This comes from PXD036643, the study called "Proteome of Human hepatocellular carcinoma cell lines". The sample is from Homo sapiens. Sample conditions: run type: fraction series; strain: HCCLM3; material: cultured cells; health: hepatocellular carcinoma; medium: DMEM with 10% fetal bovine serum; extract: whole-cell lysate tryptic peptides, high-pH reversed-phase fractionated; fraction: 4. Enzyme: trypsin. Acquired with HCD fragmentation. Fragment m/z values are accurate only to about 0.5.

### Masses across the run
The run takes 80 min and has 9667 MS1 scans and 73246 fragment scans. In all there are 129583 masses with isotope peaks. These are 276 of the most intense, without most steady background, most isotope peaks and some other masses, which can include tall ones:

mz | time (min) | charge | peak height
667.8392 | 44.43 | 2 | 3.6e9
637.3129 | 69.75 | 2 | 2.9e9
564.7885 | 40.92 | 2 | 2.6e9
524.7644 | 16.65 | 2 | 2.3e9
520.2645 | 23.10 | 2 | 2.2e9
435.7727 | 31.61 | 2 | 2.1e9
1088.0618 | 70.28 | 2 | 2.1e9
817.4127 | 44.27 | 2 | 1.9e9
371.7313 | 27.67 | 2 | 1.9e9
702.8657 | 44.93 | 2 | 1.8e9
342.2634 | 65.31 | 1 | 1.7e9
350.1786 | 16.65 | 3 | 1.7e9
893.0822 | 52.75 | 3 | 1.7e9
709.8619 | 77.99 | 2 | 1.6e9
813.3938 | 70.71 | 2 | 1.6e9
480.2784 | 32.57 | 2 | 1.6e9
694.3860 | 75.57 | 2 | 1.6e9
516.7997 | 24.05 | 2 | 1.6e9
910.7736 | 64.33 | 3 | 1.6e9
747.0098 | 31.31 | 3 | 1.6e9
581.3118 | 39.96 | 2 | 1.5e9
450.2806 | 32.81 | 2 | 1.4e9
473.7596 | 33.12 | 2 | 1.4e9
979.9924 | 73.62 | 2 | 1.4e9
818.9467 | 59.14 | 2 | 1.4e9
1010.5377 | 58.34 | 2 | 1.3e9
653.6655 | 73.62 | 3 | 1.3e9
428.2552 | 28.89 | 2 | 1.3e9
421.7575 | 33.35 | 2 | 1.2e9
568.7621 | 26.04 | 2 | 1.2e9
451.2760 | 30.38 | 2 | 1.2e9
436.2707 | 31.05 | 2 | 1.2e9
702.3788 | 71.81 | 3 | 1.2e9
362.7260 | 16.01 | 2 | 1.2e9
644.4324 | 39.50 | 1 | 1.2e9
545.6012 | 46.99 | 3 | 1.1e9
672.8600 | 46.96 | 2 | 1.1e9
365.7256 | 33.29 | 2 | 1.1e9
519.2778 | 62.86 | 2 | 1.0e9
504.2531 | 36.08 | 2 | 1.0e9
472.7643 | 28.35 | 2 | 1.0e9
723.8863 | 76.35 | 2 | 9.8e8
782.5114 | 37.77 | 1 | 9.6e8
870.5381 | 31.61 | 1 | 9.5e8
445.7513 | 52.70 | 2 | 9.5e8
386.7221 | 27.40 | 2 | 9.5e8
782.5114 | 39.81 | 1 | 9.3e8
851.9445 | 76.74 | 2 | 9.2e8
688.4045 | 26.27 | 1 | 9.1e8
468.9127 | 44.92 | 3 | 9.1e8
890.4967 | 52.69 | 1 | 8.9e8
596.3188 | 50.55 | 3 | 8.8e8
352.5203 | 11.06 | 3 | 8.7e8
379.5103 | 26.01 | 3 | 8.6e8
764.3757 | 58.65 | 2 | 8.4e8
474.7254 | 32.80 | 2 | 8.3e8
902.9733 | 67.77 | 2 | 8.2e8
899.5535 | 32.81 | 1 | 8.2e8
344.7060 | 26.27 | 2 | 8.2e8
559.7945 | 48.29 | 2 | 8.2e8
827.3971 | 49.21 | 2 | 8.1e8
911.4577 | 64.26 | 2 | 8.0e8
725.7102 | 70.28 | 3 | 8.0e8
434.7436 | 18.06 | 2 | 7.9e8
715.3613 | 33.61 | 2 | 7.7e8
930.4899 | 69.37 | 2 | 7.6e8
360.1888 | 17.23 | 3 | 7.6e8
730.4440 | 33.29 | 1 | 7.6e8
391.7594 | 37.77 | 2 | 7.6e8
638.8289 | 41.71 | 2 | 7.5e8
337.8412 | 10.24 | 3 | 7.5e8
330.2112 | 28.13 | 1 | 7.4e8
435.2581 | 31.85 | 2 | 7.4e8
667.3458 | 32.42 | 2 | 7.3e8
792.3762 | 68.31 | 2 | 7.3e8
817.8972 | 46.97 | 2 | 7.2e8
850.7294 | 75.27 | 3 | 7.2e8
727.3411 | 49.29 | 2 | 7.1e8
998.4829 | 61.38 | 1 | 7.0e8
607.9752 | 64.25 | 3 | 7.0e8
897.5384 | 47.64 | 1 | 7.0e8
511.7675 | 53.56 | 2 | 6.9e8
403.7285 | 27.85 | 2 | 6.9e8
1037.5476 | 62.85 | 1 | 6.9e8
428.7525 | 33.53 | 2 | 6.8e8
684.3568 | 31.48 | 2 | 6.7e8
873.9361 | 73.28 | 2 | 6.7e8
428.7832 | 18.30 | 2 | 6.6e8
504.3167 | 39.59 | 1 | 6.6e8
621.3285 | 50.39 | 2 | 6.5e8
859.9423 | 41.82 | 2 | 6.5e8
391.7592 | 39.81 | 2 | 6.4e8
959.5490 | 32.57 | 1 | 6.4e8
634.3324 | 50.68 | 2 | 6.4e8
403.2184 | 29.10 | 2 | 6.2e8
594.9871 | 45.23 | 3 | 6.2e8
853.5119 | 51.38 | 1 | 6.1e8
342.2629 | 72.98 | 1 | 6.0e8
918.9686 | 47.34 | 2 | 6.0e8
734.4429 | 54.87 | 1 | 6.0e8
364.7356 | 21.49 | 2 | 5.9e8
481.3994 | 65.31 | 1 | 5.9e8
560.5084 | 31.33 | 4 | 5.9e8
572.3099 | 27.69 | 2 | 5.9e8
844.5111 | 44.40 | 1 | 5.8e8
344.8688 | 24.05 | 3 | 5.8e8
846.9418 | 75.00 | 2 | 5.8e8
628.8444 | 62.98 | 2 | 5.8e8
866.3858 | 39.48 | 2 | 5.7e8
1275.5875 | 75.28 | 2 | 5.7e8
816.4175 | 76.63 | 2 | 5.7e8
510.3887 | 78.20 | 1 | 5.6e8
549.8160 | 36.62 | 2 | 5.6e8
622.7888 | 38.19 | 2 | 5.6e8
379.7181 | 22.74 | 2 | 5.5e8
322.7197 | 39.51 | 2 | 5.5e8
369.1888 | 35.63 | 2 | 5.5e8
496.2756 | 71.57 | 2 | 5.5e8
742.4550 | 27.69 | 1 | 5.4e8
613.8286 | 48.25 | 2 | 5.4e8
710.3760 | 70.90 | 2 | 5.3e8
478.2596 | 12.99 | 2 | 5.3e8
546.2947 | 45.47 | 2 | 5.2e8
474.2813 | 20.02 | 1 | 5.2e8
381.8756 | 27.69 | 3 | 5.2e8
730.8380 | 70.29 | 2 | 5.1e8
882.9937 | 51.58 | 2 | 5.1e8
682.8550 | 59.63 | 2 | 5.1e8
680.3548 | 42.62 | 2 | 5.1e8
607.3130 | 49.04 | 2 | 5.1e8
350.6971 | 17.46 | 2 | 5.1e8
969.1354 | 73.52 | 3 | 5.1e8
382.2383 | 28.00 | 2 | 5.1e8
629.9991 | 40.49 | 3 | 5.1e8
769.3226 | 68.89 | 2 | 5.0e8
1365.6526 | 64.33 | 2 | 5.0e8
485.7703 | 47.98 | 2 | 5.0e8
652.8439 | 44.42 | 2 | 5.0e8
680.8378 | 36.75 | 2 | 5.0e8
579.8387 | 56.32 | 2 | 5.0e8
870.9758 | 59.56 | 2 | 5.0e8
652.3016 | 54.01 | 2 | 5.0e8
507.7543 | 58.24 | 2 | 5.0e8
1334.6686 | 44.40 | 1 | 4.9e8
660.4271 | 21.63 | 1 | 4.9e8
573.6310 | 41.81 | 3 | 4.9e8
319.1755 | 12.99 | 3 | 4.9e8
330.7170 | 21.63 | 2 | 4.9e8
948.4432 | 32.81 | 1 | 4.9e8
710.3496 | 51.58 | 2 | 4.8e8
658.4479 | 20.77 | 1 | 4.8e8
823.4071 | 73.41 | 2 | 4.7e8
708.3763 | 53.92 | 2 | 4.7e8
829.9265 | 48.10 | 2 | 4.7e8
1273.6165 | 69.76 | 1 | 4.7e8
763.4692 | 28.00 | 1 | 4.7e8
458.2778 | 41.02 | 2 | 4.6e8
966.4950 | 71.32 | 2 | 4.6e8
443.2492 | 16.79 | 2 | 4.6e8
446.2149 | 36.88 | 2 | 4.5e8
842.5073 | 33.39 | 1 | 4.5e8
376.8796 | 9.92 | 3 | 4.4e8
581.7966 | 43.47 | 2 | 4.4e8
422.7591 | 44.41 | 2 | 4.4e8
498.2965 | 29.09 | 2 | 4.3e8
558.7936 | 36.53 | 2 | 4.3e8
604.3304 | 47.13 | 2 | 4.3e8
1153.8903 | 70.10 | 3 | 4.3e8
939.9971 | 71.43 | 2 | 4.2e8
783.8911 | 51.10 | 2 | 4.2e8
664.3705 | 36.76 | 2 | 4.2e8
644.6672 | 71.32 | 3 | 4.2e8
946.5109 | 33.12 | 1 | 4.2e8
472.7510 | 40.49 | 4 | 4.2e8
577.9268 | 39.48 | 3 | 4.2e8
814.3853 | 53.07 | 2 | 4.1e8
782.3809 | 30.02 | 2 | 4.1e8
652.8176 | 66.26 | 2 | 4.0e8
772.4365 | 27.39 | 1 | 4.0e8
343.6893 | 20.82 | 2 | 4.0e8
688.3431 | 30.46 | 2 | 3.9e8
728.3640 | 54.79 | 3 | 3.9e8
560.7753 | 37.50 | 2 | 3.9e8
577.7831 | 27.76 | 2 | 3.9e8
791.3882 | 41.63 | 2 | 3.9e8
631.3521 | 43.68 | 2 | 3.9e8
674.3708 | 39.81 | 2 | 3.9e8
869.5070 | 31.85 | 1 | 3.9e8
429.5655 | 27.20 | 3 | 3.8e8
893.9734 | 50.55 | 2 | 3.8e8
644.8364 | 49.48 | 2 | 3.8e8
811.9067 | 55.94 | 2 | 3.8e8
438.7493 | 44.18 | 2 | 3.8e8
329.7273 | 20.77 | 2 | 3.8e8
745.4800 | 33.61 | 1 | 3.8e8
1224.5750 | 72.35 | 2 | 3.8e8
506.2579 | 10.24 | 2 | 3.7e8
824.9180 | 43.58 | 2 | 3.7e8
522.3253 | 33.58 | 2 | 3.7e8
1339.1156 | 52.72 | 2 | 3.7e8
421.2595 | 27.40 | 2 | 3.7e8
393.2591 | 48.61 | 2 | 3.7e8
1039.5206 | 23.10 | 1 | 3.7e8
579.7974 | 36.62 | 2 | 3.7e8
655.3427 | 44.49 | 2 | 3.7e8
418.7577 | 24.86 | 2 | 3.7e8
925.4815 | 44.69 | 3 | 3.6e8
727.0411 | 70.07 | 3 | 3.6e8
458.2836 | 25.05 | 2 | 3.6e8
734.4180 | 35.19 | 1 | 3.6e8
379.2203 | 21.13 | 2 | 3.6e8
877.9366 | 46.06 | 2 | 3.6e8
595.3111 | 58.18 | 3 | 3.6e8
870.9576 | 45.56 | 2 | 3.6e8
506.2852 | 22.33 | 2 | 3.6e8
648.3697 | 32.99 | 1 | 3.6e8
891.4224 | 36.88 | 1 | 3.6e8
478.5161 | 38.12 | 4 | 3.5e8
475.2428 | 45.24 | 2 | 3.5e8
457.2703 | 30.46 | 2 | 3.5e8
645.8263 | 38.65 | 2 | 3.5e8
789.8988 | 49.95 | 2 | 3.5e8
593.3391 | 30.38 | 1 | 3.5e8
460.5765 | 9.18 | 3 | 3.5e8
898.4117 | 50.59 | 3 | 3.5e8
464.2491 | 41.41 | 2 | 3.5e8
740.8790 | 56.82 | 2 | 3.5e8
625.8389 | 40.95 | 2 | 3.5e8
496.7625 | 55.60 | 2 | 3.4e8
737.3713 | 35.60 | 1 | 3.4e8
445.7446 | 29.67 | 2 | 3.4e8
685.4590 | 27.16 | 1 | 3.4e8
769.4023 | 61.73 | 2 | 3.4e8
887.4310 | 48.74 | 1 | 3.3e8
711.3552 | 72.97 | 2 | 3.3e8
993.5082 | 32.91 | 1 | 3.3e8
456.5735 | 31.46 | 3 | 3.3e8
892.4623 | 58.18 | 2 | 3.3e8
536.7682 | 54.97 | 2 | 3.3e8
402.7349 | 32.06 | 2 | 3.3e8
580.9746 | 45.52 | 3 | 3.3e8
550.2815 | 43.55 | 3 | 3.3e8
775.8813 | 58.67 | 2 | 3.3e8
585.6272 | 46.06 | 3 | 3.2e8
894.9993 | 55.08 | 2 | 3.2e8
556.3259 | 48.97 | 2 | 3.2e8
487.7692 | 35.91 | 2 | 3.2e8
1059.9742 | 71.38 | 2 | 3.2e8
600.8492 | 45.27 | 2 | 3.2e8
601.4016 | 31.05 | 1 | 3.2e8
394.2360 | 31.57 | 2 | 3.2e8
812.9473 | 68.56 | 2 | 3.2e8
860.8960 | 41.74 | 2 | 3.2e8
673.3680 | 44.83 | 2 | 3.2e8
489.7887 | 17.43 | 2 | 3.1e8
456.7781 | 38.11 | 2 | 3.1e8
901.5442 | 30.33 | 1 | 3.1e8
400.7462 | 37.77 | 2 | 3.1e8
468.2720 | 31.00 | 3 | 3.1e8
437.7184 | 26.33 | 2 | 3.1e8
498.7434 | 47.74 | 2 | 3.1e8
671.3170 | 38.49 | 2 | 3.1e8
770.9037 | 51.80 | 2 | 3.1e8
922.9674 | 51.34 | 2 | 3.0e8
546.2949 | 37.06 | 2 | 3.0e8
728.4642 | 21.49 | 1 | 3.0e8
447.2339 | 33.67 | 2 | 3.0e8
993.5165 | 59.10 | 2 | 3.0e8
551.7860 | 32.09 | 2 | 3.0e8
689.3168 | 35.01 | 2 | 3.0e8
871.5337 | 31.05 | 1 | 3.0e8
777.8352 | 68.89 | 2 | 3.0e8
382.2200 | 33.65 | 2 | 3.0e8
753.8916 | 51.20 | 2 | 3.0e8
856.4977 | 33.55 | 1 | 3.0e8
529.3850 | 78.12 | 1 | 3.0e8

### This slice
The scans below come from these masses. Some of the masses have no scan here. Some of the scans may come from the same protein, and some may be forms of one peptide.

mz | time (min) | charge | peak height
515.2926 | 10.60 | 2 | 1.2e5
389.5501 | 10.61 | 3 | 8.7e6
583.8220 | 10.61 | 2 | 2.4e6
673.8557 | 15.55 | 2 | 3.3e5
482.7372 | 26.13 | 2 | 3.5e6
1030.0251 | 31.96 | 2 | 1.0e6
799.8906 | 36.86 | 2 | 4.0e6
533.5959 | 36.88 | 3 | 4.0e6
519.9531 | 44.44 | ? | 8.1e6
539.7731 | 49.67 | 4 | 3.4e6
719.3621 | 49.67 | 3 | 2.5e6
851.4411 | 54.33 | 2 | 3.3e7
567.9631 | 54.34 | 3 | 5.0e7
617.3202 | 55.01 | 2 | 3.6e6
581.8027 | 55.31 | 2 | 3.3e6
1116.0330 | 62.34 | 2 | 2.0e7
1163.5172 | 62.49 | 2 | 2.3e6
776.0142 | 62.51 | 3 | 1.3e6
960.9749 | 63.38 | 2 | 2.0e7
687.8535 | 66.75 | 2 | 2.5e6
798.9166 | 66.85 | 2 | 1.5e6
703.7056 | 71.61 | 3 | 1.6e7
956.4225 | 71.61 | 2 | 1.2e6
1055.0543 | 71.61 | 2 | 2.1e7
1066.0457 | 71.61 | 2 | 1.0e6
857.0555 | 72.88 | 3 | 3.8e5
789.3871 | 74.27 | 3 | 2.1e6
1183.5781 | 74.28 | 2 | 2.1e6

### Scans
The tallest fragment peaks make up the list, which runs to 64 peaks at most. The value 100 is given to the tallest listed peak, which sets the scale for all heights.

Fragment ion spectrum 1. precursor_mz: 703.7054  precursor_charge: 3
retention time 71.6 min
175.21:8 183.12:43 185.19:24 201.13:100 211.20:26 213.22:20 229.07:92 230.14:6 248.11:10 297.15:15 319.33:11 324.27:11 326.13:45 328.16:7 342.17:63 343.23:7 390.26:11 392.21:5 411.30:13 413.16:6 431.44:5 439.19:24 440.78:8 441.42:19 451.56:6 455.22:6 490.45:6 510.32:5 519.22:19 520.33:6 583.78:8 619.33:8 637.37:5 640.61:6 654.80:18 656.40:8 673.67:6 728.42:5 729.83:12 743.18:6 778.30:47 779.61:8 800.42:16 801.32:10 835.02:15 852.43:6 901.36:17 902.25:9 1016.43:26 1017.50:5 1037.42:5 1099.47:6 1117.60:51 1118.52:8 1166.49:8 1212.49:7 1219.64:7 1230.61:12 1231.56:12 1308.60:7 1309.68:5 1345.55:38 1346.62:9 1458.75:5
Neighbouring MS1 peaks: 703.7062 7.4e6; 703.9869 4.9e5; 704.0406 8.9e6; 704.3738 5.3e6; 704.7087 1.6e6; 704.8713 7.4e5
Peak labels: 248.11 (y2), 319.33 (y3), 390.26 (y4), 519.22 (y5), 656.40 (y6), 800.42 (y8), 901.36 (y9), 1016.43 (y10), 1117.60 (y11), 1230.61 (y12), 1345.55 (y13), 1458.75 (y14), 729.83 (y14++), 778.30 (y15++), 835.02 (y16++), 229.07 (b2), 342.17 (b3), 326.13 (b6++), 1099.47 (y11-H2O), 1212.49 (y12-H2O), 201.13 (a2), 520.33 (y5 M+1), 801.32 (y8 M+1), 902.25 (y9 M+1), 1017.50 (y10 M+1), 1118.52 (y11 M+1), 1231.56 (y12 M+1), 1346.62 (y13 M+1)
Proposed peptide: DILVLPLDLTDTGSHEAATK [almost certain, 99%]
From: Dehydrogenase/reductase SDR family member 7 (DHRS7, Q9Y394)

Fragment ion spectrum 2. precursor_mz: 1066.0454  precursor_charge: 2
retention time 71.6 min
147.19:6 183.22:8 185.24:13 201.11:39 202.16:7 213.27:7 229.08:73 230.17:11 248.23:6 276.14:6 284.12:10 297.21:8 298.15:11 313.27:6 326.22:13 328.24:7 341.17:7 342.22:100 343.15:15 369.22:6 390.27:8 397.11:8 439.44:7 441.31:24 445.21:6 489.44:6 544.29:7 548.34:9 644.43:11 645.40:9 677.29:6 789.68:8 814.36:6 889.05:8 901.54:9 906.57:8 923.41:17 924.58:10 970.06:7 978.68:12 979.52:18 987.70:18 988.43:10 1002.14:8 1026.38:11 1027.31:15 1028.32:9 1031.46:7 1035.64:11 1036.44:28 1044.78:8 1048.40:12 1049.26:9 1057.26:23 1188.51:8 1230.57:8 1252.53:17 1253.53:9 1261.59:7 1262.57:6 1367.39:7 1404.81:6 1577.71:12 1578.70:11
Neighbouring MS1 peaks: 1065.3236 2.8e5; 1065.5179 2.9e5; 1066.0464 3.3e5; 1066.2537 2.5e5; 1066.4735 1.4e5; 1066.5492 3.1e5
Against scan 1, this peptide measures about 21.98 Da heavier. The peaks in common include scan 1's b2, b3, y2, y4 and y9. Moved by the same mass, divided by the ion's charge: that scan's y12 to 1252.53, y15++ to 789.68.
Peak labels: 147.19 (y1), 248.23 (y2), 390.27 (y4), 901.54 (y9), 1252.53 (y12), 1577.71 (y15), 789.68 (y15++), 229.08 (b2), 342.22 (b3), 441.31 (b4), 1230.57 (b11), 201.11 (a2), 1057.26 (precursor-H2O++), 1253.53 (y12 M+1), 1578.70 (y15 M+1)
Proposed peptide: DILVLPLDLTDTGSHEAATK and a sodium ion in place of a proton (+21.982 Da), position not fixed by the fragments [highly likely, 90%]
From: Dehydrogenase/reductase SDR family member 7 (DHRS7, Q9Y394)

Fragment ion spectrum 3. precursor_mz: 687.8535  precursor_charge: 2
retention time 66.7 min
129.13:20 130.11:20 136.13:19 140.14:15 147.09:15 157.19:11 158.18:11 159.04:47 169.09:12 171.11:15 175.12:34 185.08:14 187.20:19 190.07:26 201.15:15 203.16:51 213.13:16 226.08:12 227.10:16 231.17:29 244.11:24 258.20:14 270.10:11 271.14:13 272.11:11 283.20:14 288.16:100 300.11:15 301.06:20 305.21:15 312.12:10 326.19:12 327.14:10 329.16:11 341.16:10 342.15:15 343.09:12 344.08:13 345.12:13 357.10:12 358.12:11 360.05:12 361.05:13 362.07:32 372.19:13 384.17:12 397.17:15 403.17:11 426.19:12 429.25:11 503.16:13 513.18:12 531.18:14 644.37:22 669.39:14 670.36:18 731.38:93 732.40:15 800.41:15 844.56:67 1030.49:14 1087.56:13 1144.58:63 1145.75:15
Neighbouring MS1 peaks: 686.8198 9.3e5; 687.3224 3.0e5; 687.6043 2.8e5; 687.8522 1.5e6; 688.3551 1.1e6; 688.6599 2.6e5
Peak labels: 175.12 (y1), 403.17 (y3), 844.56 (y7), 1030.49 (y8), 1144.58 (y10), 231.17 (b2), 531.18 (b5), 157.19 (y1-H2O), 213.13 (b2-H2O), 270.10 (b3-H2O), 513.18 (b5-H2O), 203.16 (a2), 271.14 (y2-NH3 or b3-NH3), 288.16 (b3 or y2), 644.37 (y5 or b6), 731.38 (y6 or b7), 1087.56 (b10 or y9), 159.04 (W immonium), 1145.75 (y10 M+1)
Proposed peptide: TEGGWISLQDLR [almost certain, 99%]
From: DNA polymerase subunit gamma-1 (POLG, P54098)

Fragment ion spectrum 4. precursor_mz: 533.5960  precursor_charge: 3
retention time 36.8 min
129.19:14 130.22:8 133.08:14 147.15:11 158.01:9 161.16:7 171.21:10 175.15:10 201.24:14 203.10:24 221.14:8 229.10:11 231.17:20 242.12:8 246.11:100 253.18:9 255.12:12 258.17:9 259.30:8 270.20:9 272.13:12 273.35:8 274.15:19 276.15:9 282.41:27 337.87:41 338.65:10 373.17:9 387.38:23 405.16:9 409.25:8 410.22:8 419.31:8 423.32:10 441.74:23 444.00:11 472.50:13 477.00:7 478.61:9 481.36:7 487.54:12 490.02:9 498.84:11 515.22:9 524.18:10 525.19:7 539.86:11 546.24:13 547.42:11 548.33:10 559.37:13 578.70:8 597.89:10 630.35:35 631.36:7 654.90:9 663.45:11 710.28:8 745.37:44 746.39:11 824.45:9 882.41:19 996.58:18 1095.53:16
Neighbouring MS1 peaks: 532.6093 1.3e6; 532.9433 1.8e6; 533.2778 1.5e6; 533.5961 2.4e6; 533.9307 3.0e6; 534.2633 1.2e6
Peak labels: 175.15 (y1), 272.13 (y2), 559.37 (y5), 630.35 (y6), 745.37 (y7), 373.17 (y7++), 882.41 (y8), 441.74 (y8++), 996.58 (y9), 498.84 (y9++), 1095.53 (y10), 597.89 (y11++), 663.45 (y12++), 274.15 (b2), 405.16 (b3), 255.12 (y2-NH3), 133.08 (a1), 246.11 (a2), 631.36 (y6 M+1), 746.39 (y7 M+1)
Proposed peptide: C[Carbamidomethyl]IMVVNHDASSIPR [almost certain, 99%]
From: RNA cytosine C(5)-methyltransferase NSUN2 (NSUN2, Q08J23)

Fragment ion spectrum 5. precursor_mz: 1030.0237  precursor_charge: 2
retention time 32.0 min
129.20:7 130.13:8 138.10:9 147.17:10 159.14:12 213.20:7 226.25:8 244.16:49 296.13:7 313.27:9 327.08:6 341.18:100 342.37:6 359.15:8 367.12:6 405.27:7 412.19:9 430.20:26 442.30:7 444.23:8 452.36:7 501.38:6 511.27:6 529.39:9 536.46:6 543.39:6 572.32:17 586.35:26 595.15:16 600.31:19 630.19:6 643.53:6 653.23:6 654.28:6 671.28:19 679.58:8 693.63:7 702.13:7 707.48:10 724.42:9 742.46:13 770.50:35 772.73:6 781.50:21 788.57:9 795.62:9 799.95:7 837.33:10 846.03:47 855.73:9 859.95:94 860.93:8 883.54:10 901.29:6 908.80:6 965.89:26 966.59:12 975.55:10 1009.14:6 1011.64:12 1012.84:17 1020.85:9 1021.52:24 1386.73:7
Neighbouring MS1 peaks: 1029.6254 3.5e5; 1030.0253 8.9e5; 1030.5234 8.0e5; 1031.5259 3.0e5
Peak labels: 147.17 (y1), 244.16 (y2), 341.18 (y3), 313.27 (b2), 724.42 (b6), 781.50 (b7), 795.62 (b15++), 859.95 (b16++), 130.13 (y1-NH3), 226.25 (y2-H2O), 452.36 (y4-H2O), 296.13 (b2-NH3), 707.48 (b6-NH3), 975.55 (b9-NH3), 1386.73 (b14-NH3), 595.15 (b5 or b11++), 1020.85 (precursor-H2O++), 159.14 (W immonium)
Proposed peptide: RRPQGEGPNPVAGSWEPPK [almost certain, 99%]
From: Tumor necrosis factor receptor superfamily member 3 (LTBR, P36941)

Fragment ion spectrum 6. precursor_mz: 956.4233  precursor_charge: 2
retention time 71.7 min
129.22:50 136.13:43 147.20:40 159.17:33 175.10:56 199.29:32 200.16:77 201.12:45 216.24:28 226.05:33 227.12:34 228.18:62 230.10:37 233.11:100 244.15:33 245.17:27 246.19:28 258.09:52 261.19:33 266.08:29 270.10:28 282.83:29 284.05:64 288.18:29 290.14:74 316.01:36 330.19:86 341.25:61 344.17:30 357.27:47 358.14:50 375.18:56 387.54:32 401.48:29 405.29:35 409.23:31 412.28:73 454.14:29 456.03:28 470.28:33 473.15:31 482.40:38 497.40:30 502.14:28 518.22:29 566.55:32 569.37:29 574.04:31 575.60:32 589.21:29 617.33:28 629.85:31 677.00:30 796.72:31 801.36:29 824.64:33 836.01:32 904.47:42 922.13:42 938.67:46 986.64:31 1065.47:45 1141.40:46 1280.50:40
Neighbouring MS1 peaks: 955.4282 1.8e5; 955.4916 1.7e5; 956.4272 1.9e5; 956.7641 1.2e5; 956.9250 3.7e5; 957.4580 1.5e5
Peak labels: 175.10 (y1), 290.14 (y2), 405.29 (y3), 518.22 (y4), 1280.50 (y11), 228.18 (b2), 375.18 (b3), 502.14 (y8-H2O++), 358.14 (b3-NH3), 454.14 (b4-H2O), 200.16 (a2)
Proposed peptide: NLFPC[Carbamidomethyl]GDSMVC[Carbamidomethyl]IIDDR [highly likely, 90%]
From: RNA polymerase II subunit A C-terminal domain phosphatase (CTDP1, Q9Y5B0)

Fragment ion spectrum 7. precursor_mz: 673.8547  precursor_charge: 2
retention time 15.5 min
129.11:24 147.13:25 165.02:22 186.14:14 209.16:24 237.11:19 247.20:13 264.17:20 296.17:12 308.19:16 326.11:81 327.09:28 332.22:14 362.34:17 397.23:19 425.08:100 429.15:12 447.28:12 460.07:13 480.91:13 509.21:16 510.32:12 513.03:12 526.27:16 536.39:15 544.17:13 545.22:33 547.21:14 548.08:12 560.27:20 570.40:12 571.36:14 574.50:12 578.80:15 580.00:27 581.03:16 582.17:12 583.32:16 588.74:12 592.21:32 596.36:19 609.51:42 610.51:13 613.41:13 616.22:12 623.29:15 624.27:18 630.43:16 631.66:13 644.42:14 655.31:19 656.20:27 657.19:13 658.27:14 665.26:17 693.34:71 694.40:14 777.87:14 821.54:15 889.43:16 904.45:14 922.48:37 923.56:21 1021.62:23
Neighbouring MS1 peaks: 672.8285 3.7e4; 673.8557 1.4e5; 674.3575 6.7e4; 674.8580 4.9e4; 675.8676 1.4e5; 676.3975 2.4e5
Peak labels: 147.13 (y1), 362.34 (y3), 509.21 (y4), 596.36 (y5), 693.34 (y6), 821.54 (y7), 922.48 (y8), 1021.62 (y9), 580.00 (y10++), 630.43 (y11++), 326.11 (b3), 425.08 (b4), 526.27 (b5), 129.11 (y1-H2O), 904.45 (y8-H2O), 308.19 (b3-H2O), 397.23 (a4), 694.40 (y6 M+1), 923.56 (y8 M+1)
Proposed peptide: STHVTKPSFSQK [almost certain, 99%]
From: Rho GTPase-activating protein 21 (ARHGAP21, Q5T5U3)

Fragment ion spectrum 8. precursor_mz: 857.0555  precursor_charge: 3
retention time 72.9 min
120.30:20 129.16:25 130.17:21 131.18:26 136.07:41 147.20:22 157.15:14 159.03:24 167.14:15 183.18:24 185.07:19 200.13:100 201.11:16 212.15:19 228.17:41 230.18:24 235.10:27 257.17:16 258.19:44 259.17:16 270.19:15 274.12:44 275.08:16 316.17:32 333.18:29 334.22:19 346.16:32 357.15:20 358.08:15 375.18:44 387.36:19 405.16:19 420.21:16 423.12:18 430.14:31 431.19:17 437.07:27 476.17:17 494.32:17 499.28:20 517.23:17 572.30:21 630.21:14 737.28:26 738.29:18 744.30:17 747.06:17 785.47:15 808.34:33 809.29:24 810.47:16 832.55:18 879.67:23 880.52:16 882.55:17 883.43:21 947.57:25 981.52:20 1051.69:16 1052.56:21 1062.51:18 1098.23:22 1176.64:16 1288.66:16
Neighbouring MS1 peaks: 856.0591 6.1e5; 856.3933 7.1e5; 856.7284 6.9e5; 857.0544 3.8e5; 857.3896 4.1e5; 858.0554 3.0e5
Compared with scan 6, the neutral mass is about 657.31 Da heavier. The peaks in common include scan 6's b2 and b3. Shifted by that mass: scan 6's y1 to 832.55 (y6 here), y3 to 1062.51 (y8 here).
Peak labels: 147.20 (y1), 333.18 (y2), 167.14 (y2++), 274.12 (y4++), 832.55 (y6), 1062.51 (y8), 1288.66 (y10), 883.43 (y14++), 1098.23 (y18++), 228.17 (b2), 375.18 (b3), 129.16 (y1-H2O), 316.17 (y2-NH3), 357.15 (b3-H2O), 200.13 (a2), 947.57 (y7 or b16++), 120.30 (F immonium), 159.03 (W immonium)
Proposed peptide: NLFPC[Carbamidomethyl]GDSMVC[Carbamidomethyl]IIDDREDVWK [almost certain, 99%]
From: RNA polymerase II subunit A C-terminal domain phosphatase (CTDP1, Q9Y5B0)

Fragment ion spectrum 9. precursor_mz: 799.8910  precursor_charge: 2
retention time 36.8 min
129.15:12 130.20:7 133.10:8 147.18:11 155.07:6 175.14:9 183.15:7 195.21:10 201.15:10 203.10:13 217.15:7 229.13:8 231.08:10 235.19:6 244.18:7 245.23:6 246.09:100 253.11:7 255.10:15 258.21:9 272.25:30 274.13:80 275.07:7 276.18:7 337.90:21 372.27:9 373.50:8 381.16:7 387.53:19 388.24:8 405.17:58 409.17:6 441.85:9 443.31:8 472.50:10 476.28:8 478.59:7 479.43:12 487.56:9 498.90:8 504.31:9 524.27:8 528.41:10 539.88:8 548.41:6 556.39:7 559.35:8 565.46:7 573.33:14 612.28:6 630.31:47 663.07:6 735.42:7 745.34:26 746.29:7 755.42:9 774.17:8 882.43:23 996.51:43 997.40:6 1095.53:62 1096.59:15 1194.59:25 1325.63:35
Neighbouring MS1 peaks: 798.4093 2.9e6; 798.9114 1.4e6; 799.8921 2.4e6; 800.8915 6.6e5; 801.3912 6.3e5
The same neutral mass as scan 4, at another charge and at about the same time. Shared peaks include scan 4's y5, y6, y7, y8, y8++, y9, y9++ and y10.
Peak labels: 175.14 (y1), 272.25 (y2), 559.35 (y5), 630.31 (y6), 745.34 (y7), 882.43 (y8), 441.85 (y8++), 996.51 (y9), 498.90 (y9++), 1095.53 (y10), 548.41 (y10++), 1194.59 (y11), 1325.63 (y12), 274.13 (b2), 405.17 (b3), 504.31 (b4), 255.10 (y2-NH3), 612.28 (y6-H2O), 133.10 (a1), 246.09 (a2), 476.28 (a4), 746.29 (y7 M+1), 997.40 (y9 M+1), 1096.59 (y10 M+1)
Proposed peptide: C[Carbamidomethyl]IMVVNHDASSIPR [almost certain, 99%]
From: RNA cytosine C(5)-methyltransferase NSUN2 (NSUN2, Q08J23)

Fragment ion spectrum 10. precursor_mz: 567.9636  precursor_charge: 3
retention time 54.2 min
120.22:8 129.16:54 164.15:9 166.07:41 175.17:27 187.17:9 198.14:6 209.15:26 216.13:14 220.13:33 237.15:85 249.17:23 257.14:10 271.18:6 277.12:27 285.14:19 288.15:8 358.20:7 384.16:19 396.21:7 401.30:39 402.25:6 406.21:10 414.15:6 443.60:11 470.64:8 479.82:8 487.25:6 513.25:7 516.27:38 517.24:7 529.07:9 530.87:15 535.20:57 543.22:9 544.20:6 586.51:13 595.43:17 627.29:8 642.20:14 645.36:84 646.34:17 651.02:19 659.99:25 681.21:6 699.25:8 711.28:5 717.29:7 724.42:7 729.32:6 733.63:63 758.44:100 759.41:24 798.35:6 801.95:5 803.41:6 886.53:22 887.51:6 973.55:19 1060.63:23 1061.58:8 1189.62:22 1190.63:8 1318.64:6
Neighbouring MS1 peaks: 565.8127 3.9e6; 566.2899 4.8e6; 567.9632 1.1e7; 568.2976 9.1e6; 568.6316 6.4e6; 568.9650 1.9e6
Peak labels: 175.17 (y1), 288.15 (y2), 401.30 (y3), 516.27 (y4), 645.36 (y5), 758.44 (y6), 886.53 (y7), 443.60 (y7++), 973.55 (y8), 487.25 (y8++), 1060.63 (y9), 530.87 (y9++), 1189.62 (y10), 595.43 (y10++), 1318.64 (y11), 659.99 (y11++), 733.63 (y12++), 801.95 (y13++), 535.20 (y13+++), 237.15 (b2), 384.16 (b3), 513.25 (b4), 257.14 (b4++), 642.20 (b5), 729.32 (b6), 271.18 (y2-NH3), 627.29 (y5-H2O), 586.51 (y10-H2O++), 724.42 (y12-H2O++), 711.28 (b6-H2O), 798.35 (b7-H2O), 209.15 (a2), 529.07 (b9++ or y13-H2O+++), 651.02 (y11-H2O++ or b11++), 120.22 (F immonium), 402.25 (y3 M+1), 517.24 (y4 M+1), 646.34 (y5 M+1), 759.41 (y6 M+1), 887.51 (y7 M+1), 1061.58 (y9 M+1), 1190.63 (y10 M+1)
Proposed peptide: VHFEESSKLEDLLR [almost certain, 99%]
From: X-ray repair cross-complementing protein 6 (XRCC6, P12956)

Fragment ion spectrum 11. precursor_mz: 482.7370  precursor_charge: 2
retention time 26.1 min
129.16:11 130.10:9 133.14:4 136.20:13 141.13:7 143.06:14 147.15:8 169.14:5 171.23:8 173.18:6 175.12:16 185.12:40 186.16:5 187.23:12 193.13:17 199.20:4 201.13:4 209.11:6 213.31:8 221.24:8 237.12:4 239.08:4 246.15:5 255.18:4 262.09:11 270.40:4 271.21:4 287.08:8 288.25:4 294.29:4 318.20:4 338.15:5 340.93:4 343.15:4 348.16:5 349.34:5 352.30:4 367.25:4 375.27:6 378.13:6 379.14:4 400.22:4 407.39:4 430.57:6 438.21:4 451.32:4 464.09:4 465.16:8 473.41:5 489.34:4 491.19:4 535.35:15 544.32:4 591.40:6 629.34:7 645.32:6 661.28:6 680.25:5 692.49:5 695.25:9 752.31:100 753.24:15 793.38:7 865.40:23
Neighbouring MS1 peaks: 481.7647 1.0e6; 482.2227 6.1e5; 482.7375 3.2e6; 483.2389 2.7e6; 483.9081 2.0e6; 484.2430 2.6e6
Peak labels: 175.12 (y1), 262.09 (y2), 375.27 (y3), 535.35 (y4), 695.25 (y5), 752.31 (y6), 865.40 (y7), 213.31 (b2), 185.12 (a2), 753.24 (y6 M+1)
Proposed peptide: VLGC[Carbamidomethyl]C[Carbamidomethyl]ISR [almost certain, 99%]
From: DNA polymerase subunit gamma-1 (POLG, P54098)

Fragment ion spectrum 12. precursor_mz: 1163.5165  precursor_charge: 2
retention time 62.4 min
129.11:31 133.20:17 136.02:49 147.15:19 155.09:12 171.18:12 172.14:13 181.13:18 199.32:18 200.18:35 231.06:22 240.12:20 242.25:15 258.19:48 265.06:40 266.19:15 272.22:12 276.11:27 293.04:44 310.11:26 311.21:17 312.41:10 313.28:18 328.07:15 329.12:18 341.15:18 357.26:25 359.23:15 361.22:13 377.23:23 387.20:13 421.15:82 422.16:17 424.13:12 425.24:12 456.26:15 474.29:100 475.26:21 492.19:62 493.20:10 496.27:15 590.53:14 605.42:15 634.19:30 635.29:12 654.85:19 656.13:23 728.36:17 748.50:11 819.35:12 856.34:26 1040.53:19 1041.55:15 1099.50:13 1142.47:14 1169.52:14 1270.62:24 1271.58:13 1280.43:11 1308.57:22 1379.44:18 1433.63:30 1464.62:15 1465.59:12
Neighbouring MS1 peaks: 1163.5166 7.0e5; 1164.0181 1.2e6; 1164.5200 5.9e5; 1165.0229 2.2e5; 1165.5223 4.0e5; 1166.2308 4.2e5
Peak labels: 147.15 (y1), 276.11 (y2), 377.23 (y3), 474.29 (y4), 634.19 (y5), 1169.52 (y10), 1270.62 (y11), 1433.63 (y12), 293.04 (b2), 421.15 (b3), 492.19 (b4), 1308.57 (b10), 1379.44 (b11), 129.11 (y1-H2O), 456.26 (y4-H2O), 265.06 (a2), 1464.62 (a12), 422.16 (b3 M+1), 475.26 (y4 M+1), 493.20 (b4 M+1), 635.29 (y5 M+1), 1271.58 (y11 M+1)
Proposed peptide: YEQAIQC[Carbamidomethyl]YTEAISLC[Carbamidomethyl]PTEK with a sodium ion in place of a proton (+21.982 Da) (unlocalised) [highly likely, 90%]
From: Mitochondrial import receptor subunit TOM70 (TOMM70, O94826)

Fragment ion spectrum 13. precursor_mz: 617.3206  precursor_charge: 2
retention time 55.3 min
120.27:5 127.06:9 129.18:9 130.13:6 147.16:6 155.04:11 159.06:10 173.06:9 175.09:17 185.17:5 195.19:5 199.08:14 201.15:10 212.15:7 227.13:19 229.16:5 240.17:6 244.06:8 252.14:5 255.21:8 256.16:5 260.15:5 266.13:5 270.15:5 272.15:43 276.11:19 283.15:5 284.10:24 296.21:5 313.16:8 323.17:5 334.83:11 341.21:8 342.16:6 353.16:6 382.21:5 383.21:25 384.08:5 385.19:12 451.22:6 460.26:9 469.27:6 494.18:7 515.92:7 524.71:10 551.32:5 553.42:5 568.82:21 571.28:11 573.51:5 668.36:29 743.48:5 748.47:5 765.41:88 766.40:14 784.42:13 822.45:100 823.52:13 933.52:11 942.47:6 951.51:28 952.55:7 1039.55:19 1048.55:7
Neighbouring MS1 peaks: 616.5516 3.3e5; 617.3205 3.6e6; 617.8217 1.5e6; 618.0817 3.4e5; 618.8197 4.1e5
Peak labels: 175.09 (y1), 272.15 (y2), 385.19 (y3), 571.28 (y4), 668.36 (y5), 765.41 (y6), 383.21 (y6++), 822.45 (y7), 951.51 (y8), 1048.55 (y9), 524.71 (y9++), 129.18 (b2), 283.15 (b4), 469.27 (b6), 748.47 (y6-NH3), 933.52 (y8-H2O), 266.13 (b4-NH3), 451.22 (b6-H2O), 255.21 (a4 or y2-NH3), 159.06 (W immonium), 766.40 (y6 M+1), 823.52 (y7 M+1), 952.55 (y8 M+1)
Proposed peptide: AGGPEGPPWLPR [almost certain, 99%]
From: Tubulin--tyrosine ligase-like protein 12 (TTLL12, Q14166)

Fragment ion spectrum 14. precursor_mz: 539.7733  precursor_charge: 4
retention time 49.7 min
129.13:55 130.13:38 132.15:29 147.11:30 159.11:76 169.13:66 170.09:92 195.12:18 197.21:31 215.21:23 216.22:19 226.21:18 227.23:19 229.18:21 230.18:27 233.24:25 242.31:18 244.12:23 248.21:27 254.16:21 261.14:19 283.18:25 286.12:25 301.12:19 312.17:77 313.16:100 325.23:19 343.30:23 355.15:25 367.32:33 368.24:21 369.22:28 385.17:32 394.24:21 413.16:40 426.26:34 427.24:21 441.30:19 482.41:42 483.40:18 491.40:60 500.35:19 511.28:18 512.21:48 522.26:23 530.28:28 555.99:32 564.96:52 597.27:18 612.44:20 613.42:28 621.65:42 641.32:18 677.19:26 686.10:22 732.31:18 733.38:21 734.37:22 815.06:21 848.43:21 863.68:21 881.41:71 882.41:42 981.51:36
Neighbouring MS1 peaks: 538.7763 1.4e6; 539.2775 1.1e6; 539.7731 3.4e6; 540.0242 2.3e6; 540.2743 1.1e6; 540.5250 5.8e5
Peak labels: 147.11 (y1), 248.21 (y2), 385.17 (y3), 500.35 (y4), 981.51 (y8), 491.40 (y8++), 564.96 (y9++), 621.65 (y10++), 394.24 (b6++), 129.13 (y1-H2O), 230.18 (y2-H2O), 597.27 (y5-H2O), 511.28 (b4-H2O), 641.32 (b5-NH3), 159.11 (W immonium)
Proposed peptide: WDKVEEQLFPLRDDHTK [almost certain, 99%]
From: RNA polymerase II subunit A C-terminal domain phosphatase (CTDP1, Q9Y5B0)

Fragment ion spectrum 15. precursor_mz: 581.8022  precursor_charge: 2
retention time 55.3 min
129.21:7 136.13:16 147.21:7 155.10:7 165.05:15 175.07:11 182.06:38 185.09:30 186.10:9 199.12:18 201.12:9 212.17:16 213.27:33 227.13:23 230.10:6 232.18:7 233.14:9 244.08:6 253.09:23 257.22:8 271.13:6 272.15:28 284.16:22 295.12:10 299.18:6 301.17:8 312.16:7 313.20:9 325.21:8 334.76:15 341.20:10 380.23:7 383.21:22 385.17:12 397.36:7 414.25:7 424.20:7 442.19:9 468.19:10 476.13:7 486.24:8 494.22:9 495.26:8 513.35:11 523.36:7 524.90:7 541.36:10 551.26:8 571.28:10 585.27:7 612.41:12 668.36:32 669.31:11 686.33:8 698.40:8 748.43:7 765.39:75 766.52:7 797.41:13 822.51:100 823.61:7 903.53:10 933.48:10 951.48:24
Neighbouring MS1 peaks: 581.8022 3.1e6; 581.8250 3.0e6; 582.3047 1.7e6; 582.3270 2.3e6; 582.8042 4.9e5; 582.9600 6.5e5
Compared with scan 13, the neutral mass is about 71.04 Da lighter. Shared peaks include that scan's y3, y4, y5, y6, y6++, y7, y8 and y9++. Moved by the same mass: scan 13's b4 to 212.17 (b3 here).
Peak labels: 175.07 (y1), 272.15 (y2), 385.17 (y3), 571.28 (y4), 668.36 (y5), 334.76 (y5++), 765.39 (y6), 383.21 (y6++), 822.51 (y7), 951.48 (y8), 524.90 (y9++), 212.17 (b3), 341.20 (b4), 748.43 (y6-NH3), 933.48 (y8-H2O), 380.23 (b5-H2O), 313.20 (a4), 669.31 (y5 M+1), 766.52 (y6 M+1), 823.61 (y7 M+1)
Proposed peptide: GGPEGPPWLPR [almost certain, 99%]
From: Tubulin--tyrosine ligase-like protein 12 (TTLL12, Q14166)

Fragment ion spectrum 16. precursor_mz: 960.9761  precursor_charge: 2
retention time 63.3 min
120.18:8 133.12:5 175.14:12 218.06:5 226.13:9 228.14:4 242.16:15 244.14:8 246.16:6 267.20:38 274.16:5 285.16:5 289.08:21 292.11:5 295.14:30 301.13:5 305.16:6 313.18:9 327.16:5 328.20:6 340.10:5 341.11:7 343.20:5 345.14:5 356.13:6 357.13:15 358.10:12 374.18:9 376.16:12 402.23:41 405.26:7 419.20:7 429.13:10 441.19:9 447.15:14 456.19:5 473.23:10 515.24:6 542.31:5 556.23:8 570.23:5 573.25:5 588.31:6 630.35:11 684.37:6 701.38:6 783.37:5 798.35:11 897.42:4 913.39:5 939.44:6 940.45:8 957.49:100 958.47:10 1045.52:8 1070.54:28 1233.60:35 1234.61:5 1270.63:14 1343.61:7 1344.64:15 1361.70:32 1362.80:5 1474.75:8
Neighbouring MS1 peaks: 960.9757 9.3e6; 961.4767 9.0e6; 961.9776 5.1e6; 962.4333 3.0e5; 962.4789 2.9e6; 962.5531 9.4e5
Peak labels: 175.14 (y1), 274.16 (y2), 402.23 (y3), 630.35 (y5), 957.49 (y8), 1070.54 (y9), 1233.60 (y10), 1361.70 (y11), 1474.75 (y12), 376.16 (b4), 447.15 (b5), 939.44 (y8-H2O), 940.45 (y8-NH3), 1343.61 (y11-H2O), 1344.64 (y11-NH3), 301.13 (b3-H2O), 429.13 (b5-H2O), 542.31 (b6-H2O), 419.20 (a5), 958.47 (y8 M+1), 1234.61 (y10 M+1), 1362.80 (y11 M+1)
Proposed peptide: ASC[Carbamidomethyl]GAIQYIPTELDQVR [almost certain, 99%]
From: Eukaryotic translation initiation factor 3 subunit M (EIF3M, Q7L2H7)

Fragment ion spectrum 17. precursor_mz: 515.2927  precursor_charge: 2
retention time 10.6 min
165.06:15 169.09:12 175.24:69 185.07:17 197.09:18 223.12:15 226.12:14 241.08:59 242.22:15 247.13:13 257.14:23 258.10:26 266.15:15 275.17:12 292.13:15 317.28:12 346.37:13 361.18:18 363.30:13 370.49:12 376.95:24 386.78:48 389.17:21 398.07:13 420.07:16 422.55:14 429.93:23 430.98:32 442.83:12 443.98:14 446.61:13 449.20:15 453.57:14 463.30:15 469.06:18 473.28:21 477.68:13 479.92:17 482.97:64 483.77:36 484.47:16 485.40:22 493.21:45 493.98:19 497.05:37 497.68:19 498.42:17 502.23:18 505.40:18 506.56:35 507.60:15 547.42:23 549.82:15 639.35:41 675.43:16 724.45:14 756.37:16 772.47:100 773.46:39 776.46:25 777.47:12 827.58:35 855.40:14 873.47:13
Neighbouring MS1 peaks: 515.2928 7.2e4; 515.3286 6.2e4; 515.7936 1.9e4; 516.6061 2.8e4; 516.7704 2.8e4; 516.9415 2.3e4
Peak labels: 175.24 (y1), 361.18 (y3), 547.42 (y5), 675.43 (y6), 772.47 (y7), 386.78 (y7++), 258.10 (b2), 756.37 (b7), 855.40 (b8), 257.14 (y2-NH3), 241.08 (b2-NH3), 506.56 (precursor-H2O++), 773.46 (y7 M+1)
Proposed peptide: TRPQVSSVR [almost certain, 99%]
From: Thymidine kinase 2, mitochondrial (TK2, O00142)

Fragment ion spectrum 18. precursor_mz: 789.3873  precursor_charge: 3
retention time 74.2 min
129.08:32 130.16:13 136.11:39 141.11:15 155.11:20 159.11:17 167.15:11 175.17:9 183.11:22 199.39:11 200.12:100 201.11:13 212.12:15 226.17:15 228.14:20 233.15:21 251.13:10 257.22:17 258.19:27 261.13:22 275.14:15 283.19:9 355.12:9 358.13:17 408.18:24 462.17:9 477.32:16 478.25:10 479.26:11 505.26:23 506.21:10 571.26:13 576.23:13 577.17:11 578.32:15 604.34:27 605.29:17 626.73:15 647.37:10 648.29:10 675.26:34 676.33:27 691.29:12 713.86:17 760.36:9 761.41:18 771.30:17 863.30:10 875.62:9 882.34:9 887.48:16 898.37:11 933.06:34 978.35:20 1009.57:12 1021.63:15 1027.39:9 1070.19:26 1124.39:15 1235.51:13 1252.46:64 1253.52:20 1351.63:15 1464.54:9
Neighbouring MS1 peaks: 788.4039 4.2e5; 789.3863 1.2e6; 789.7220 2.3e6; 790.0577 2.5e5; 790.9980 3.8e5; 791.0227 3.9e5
Peak labels: 275.14 (y2), 505.26 (y4), 898.37 (y7), 1027.39 (y8), 578.32 (y9++), 1252.46 (y10), 626.73 (y10++), 1351.63 (y11), 1464.54 (y12), 1021.63 (y17++), 1070.19 (y18++), 228.14 (b2), 129.08 (y1-H2O), 257.22 (y2-H2O), 258.19 (y2-NH3), 200.12 (a2), 136.11 (Y immonium), 506.21 (y4 M+1), 1253.52 (y10 M+1)
Proposed peptide: NIPPYFVALVPQEEELDDQK with a sodium ion in place of a proton (+21.982 Da) (unlocalised) [highly likely, 90%]
From: X-ray repair cross-complementing protein 6 (XRCC6, P12956)

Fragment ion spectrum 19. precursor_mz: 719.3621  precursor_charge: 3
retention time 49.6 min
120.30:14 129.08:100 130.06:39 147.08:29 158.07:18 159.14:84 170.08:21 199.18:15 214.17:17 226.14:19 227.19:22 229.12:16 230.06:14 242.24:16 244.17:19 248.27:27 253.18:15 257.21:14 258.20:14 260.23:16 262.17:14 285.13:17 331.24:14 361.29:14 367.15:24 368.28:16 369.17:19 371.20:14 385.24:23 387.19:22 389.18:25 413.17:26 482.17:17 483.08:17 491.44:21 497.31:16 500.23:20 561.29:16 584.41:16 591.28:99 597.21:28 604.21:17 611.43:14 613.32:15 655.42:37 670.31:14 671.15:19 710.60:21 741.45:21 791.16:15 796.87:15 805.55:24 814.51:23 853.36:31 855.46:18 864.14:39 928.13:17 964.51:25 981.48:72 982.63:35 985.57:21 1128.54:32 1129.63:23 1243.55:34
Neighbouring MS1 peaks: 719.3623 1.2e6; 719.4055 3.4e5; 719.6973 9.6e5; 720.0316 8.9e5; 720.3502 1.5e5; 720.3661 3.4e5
The same neutral mass as scan 14, at another charge and at about the same time. The peaks in common include that scan's y1, y2, y3, y4, y8 and y8++.
Peak labels: 147.08 (y1), 248.27 (y2), 385.24 (y3), 500.23 (y4), 981.48 (y8), 491.44 (y8++), 1128.54 (y9), 814.51 (y13++), 864.14 (y14++), 928.13 (y15++), 985.57 (y16++), 591.28 (b14+++), 129.08 (y1-H2O), 367.15 (y3-H2O), 597.21 (y5-H2O), 964.51 (y8-NH3), 805.55 (y13-H2O++), 413.17 (b3-NH3), 159.14 (W immonium), 982.63 (y8 M+1), 1129.63 (y9 M+1)
Proposed peptide: WDKVEEQLFPLRDDHTK [almost certain, 99%]
From: RNA polymerase II subunit A C-terminal domain phosphatase (CTDP1, Q9Y5B0)

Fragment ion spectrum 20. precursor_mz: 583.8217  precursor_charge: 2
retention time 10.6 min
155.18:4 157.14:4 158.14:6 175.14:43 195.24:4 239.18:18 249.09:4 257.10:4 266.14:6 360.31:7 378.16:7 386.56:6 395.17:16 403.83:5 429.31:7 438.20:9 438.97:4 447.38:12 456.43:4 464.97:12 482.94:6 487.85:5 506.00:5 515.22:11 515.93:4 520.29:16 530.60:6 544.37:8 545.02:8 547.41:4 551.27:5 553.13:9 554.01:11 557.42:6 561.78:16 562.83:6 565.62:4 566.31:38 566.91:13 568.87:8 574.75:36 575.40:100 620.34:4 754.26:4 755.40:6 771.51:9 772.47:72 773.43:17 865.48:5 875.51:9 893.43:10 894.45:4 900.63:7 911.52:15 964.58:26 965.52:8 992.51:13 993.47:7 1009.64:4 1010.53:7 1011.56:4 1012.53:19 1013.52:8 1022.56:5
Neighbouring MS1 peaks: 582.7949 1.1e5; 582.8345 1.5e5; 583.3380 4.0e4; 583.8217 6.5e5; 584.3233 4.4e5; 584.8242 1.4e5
Compared with scan 17, this peptide measures about 137.06 Da heavier. The two peak together, so the shorter may have broken off the longer in the ion source. Shared peaks include scan 17's y1, y5 and y7. Moved by the same mass: that scan's b2 to 395.17 (b3 here), b7 to 893.43 (b8 here), b8 to 992.51 (b9 here).
Peak labels: 175.14 (y1), 547.41 (y5), 772.47 (y7), 464.97 (y8++), 515.22 (y9++), 239.18 (b2), 395.17 (b3), 620.34 (b5), 893.43 (b8), 447.38 (b8++), 992.51 (b9), 157.14 (y1-H2O), 158.14 (y1-NH3), 257.10 (y2-NH3), 755.40 (y7-NH3), 911.52 (y8-NH3), 1012.53 (y9-NH3), 378.16 (b3-NH3), 875.51 (b8-H2O), 865.48 (a8), 964.58 (a9), 574.75 (precursor-H2O++), 773.43 (y7 M+1), 894.45 (b8 M+1), 993.47 (b9 M+1), 1013.52 (y9-NH3 M+1)
Proposed peptide: HTRPQVSSVR [almost certain, 99%]
From: Thymidine kinase 2, mitochondrial (TK2, O00142)

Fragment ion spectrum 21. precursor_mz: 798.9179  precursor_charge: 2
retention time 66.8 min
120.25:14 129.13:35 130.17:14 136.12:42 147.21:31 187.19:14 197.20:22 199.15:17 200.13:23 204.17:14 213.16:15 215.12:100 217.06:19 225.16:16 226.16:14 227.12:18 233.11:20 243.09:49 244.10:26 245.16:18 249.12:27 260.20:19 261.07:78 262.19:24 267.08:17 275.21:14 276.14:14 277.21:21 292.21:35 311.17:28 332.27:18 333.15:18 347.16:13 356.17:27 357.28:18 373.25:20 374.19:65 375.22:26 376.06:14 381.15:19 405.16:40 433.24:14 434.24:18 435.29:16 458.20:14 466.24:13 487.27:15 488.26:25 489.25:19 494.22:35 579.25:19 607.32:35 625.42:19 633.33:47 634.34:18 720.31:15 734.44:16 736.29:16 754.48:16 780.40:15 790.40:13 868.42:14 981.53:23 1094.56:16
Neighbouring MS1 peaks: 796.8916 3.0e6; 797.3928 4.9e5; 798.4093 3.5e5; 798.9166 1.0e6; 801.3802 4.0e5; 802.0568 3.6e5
Peak labels: 147.21 (y1), 375.22 (y3), 488.26 (y4), 625.42 (y5), 754.48 (y6), 868.42 (y7), 981.53 (y8), 1094.56 (y9), 734.44 (y12++), 243.09 (b2), 374.19 (b3), 129.13 (y1-H2O), 607.32 (y5-H2O), 225.16 (b2-H2O), 356.17 (b3-H2O), 215.12 (a2)
Proposed peptide: EIMEILNEHLLDK [almost certain, 99%]
From: WASH complex subunit 4 (WASHC4, Q2M389)

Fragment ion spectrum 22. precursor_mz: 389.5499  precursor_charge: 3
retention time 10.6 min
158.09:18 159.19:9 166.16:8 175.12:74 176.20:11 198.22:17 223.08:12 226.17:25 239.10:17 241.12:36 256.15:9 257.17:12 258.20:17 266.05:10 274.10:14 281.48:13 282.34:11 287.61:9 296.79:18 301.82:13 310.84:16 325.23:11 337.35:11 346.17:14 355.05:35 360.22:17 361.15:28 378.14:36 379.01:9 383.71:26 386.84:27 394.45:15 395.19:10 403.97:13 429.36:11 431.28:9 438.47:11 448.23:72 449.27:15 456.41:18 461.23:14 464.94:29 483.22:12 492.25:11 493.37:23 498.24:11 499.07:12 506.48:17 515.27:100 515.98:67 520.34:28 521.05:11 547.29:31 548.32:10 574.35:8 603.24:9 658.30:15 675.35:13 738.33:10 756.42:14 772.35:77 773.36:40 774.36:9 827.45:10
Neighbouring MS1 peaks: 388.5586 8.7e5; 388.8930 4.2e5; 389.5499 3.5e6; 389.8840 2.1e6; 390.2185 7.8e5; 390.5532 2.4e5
Same neutral mass as scan 20, at another charge and at about the same time. Recurring here: scan 20's b2, b3, y1, y5, y7, y8++ and y9++.
Peak labels: 175.12 (y1), 361.15 (y3), 448.23 (y4), 547.29 (y5), 675.35 (y6), 772.35 (y7), 386.84 (y7++), 464.94 (y8++), 515.27 (y9++), 239.10 (b2), 395.19 (b3), 198.22 (b3++), 492.25 (b4), 310.84 (b5++), 360.22 (b6++), 403.97 (b7++), 158.09 (y1-NH3), 256.15 (y2-H2O), 257.17 (y2-NH3), 274.10 (y2 or y5++), 383.71 (precursor-H2O+++), 449.27 (y4 M+1), 548.32 (y5 M+1), 773.36 (y7 M+1)
Proposed peptide: HTRPQVSSVR [almost certain, 99%]
From: Thymidine kinase 2, mitochondrial (TK2, O00142)

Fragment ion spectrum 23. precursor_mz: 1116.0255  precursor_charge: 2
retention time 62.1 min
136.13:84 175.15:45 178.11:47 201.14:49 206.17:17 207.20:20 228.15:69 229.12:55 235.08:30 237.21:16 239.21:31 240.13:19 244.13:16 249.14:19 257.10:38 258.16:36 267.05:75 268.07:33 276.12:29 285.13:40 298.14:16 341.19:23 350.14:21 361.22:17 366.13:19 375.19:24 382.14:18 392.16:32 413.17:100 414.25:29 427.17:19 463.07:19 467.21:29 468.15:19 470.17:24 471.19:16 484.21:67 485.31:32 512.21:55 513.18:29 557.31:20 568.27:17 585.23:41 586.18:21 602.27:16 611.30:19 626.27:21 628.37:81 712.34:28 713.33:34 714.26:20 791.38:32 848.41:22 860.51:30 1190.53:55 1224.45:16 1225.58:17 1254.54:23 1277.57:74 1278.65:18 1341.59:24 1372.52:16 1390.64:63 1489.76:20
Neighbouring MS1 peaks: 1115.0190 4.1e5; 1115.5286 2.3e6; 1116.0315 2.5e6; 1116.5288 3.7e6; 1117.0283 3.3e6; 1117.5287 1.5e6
Peak labels: 276.12 (y2), 413.17 (y3), 512.21 (y4), 712.34 (y6), 1225.58 (b10), 1372.52 (b11), 1489.76 (y12-NH3), 201.14 (a2), 414.25 (y3 M+1)
Proposed peptide: LN[Deamidated]FHPDQEDQFFSLVHEK [about even, 45%]; alternatively LNFHPDQEDQ[Deamidated]FFSLVHEK [less likely, 10%]; alternatively LNFHPDQ[Deamidated]EDQFFSLVHEK [less likely, 5%]
From: FAST kinase domain-containing protein 4 (TBRG4, Q969Z0), if the peptide is right

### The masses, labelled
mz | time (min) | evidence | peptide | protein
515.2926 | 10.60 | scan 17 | TRPQVSSVR | TK2
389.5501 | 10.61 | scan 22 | HTRPQVSSVR | TK2
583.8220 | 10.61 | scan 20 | HTRPQVSSVR | TK2
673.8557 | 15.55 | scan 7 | STHVTKPSFSQK | ARHGAP21
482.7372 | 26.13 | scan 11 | VLGC[Carbamidomethyl]C[Carbamidomethyl]ISR | POLG
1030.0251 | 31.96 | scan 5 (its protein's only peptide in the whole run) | RRPQGEGPNPVAGSWEPPK | LTBR (rests on one peptide)
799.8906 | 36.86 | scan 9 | C[Carbamidomethyl]IMVVNHDASSIPR | NSUN2
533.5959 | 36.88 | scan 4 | C[Carbamidomethyl]IMVVNHDASSIPR | NSUN2
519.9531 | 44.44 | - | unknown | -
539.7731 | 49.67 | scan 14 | WDKVEEQLFPLRDDHTK | CTDP1
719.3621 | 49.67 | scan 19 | WDKVEEQLFPLRDDHTK | CTDP1
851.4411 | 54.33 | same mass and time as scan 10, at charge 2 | VHFEESSKLEDLLR | XRCC6
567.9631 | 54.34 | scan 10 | VHFEESSKLEDLLR | XRCC6
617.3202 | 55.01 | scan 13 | AGGPEGPPWLPR | TTLL12
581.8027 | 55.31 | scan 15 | GGPEGPPWLPR | TTLL12
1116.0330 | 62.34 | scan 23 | LN[Deamidated]FHPDQEDQFFSLVHEK (only a guess) | TBRG4, if the peptide is right
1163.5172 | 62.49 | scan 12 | YEQAIQC[Carbamidomethyl]YTEAISLC[Carbamidomethyl]PTEK and a sodium ion in place of a proton (+21.982 Da), position not fixed by the fragments | TOMM70
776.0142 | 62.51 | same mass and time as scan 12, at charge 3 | YEQAIQC[Carbamidomethyl]YTEAISLC[Carbamidomethyl]PTEK and a sodium ion in place of a proton (+21.982 Da), position not fixed by the fragments | TOMM70
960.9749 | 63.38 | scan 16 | ASC[Carbamidomethyl]GAIQYIPTELDQVR | EIF3M
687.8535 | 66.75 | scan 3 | TEGGWISLQDLR | POLG
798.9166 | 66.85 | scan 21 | EIMEILNEHLLDK | WASHC4
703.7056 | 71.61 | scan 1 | DILVLPLDLTDTGSHEAATK | DHRS7
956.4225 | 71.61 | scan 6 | NLFPC[Carbamidomethyl]GDSMVC[Carbamidomethyl]IIDDR | CTDP1
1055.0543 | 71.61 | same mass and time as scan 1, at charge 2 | DILVLPLDLTDTGSHEAATK | DHRS7
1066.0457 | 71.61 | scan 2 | DILVLPLDLTDTGSHEAATK plus a sodium ion in place of a proton (+21.982 Da), site not determined | DHRS7
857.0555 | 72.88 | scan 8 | NLFPC[Carbamidomethyl]GDSMVC[Carbamidomethyl]IIDDREDVWK | CTDP1
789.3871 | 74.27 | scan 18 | NIPPYFVALVPQEEELDDQK plus a sodium ion in place of a proton (+21.982 Da), site not determined | XRCC6
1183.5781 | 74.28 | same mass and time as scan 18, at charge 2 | NIPPYFVALVPQEEELDDQK with a sodium ion in place of a proton (+21.982 Da) (unlocalised) | XRCC6

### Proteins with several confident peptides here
- Scans 3 and 11: 2 peptides of DNA polymerase subunit gamma-1 (POLG, P54098). These scans cover residues 1015-1026 and 1074-1081 of its 1239 residues.
- Scans 6, 8, 14 and 19: 3 peptides of RNA polymerase II subunit A C-terminal domain phosphatase (CTDP1, Q9Y5B0). These scans cover residues 289-309 and 718-734 of its 961 residues.
- Scans 10 and 18: 2 peptides of X-ray repair cross-complementing protein 6 (XRCC6, P12956). These scans cover residues 231-244 and 405-424 of its 609 residues.
- Scans 13 and 15: 2 peptides of Tubulin--tyrosine ligase-like protein 12 (TTLL12, Q14166). These scans cover residues 378-389 of its 644 residues.
- Scans 17, 20 and 22: 2 peptides of Thymidine kinase 2, mitochondrial (TK2, O00142). These scans cover residues 121-130 of its 265 residues.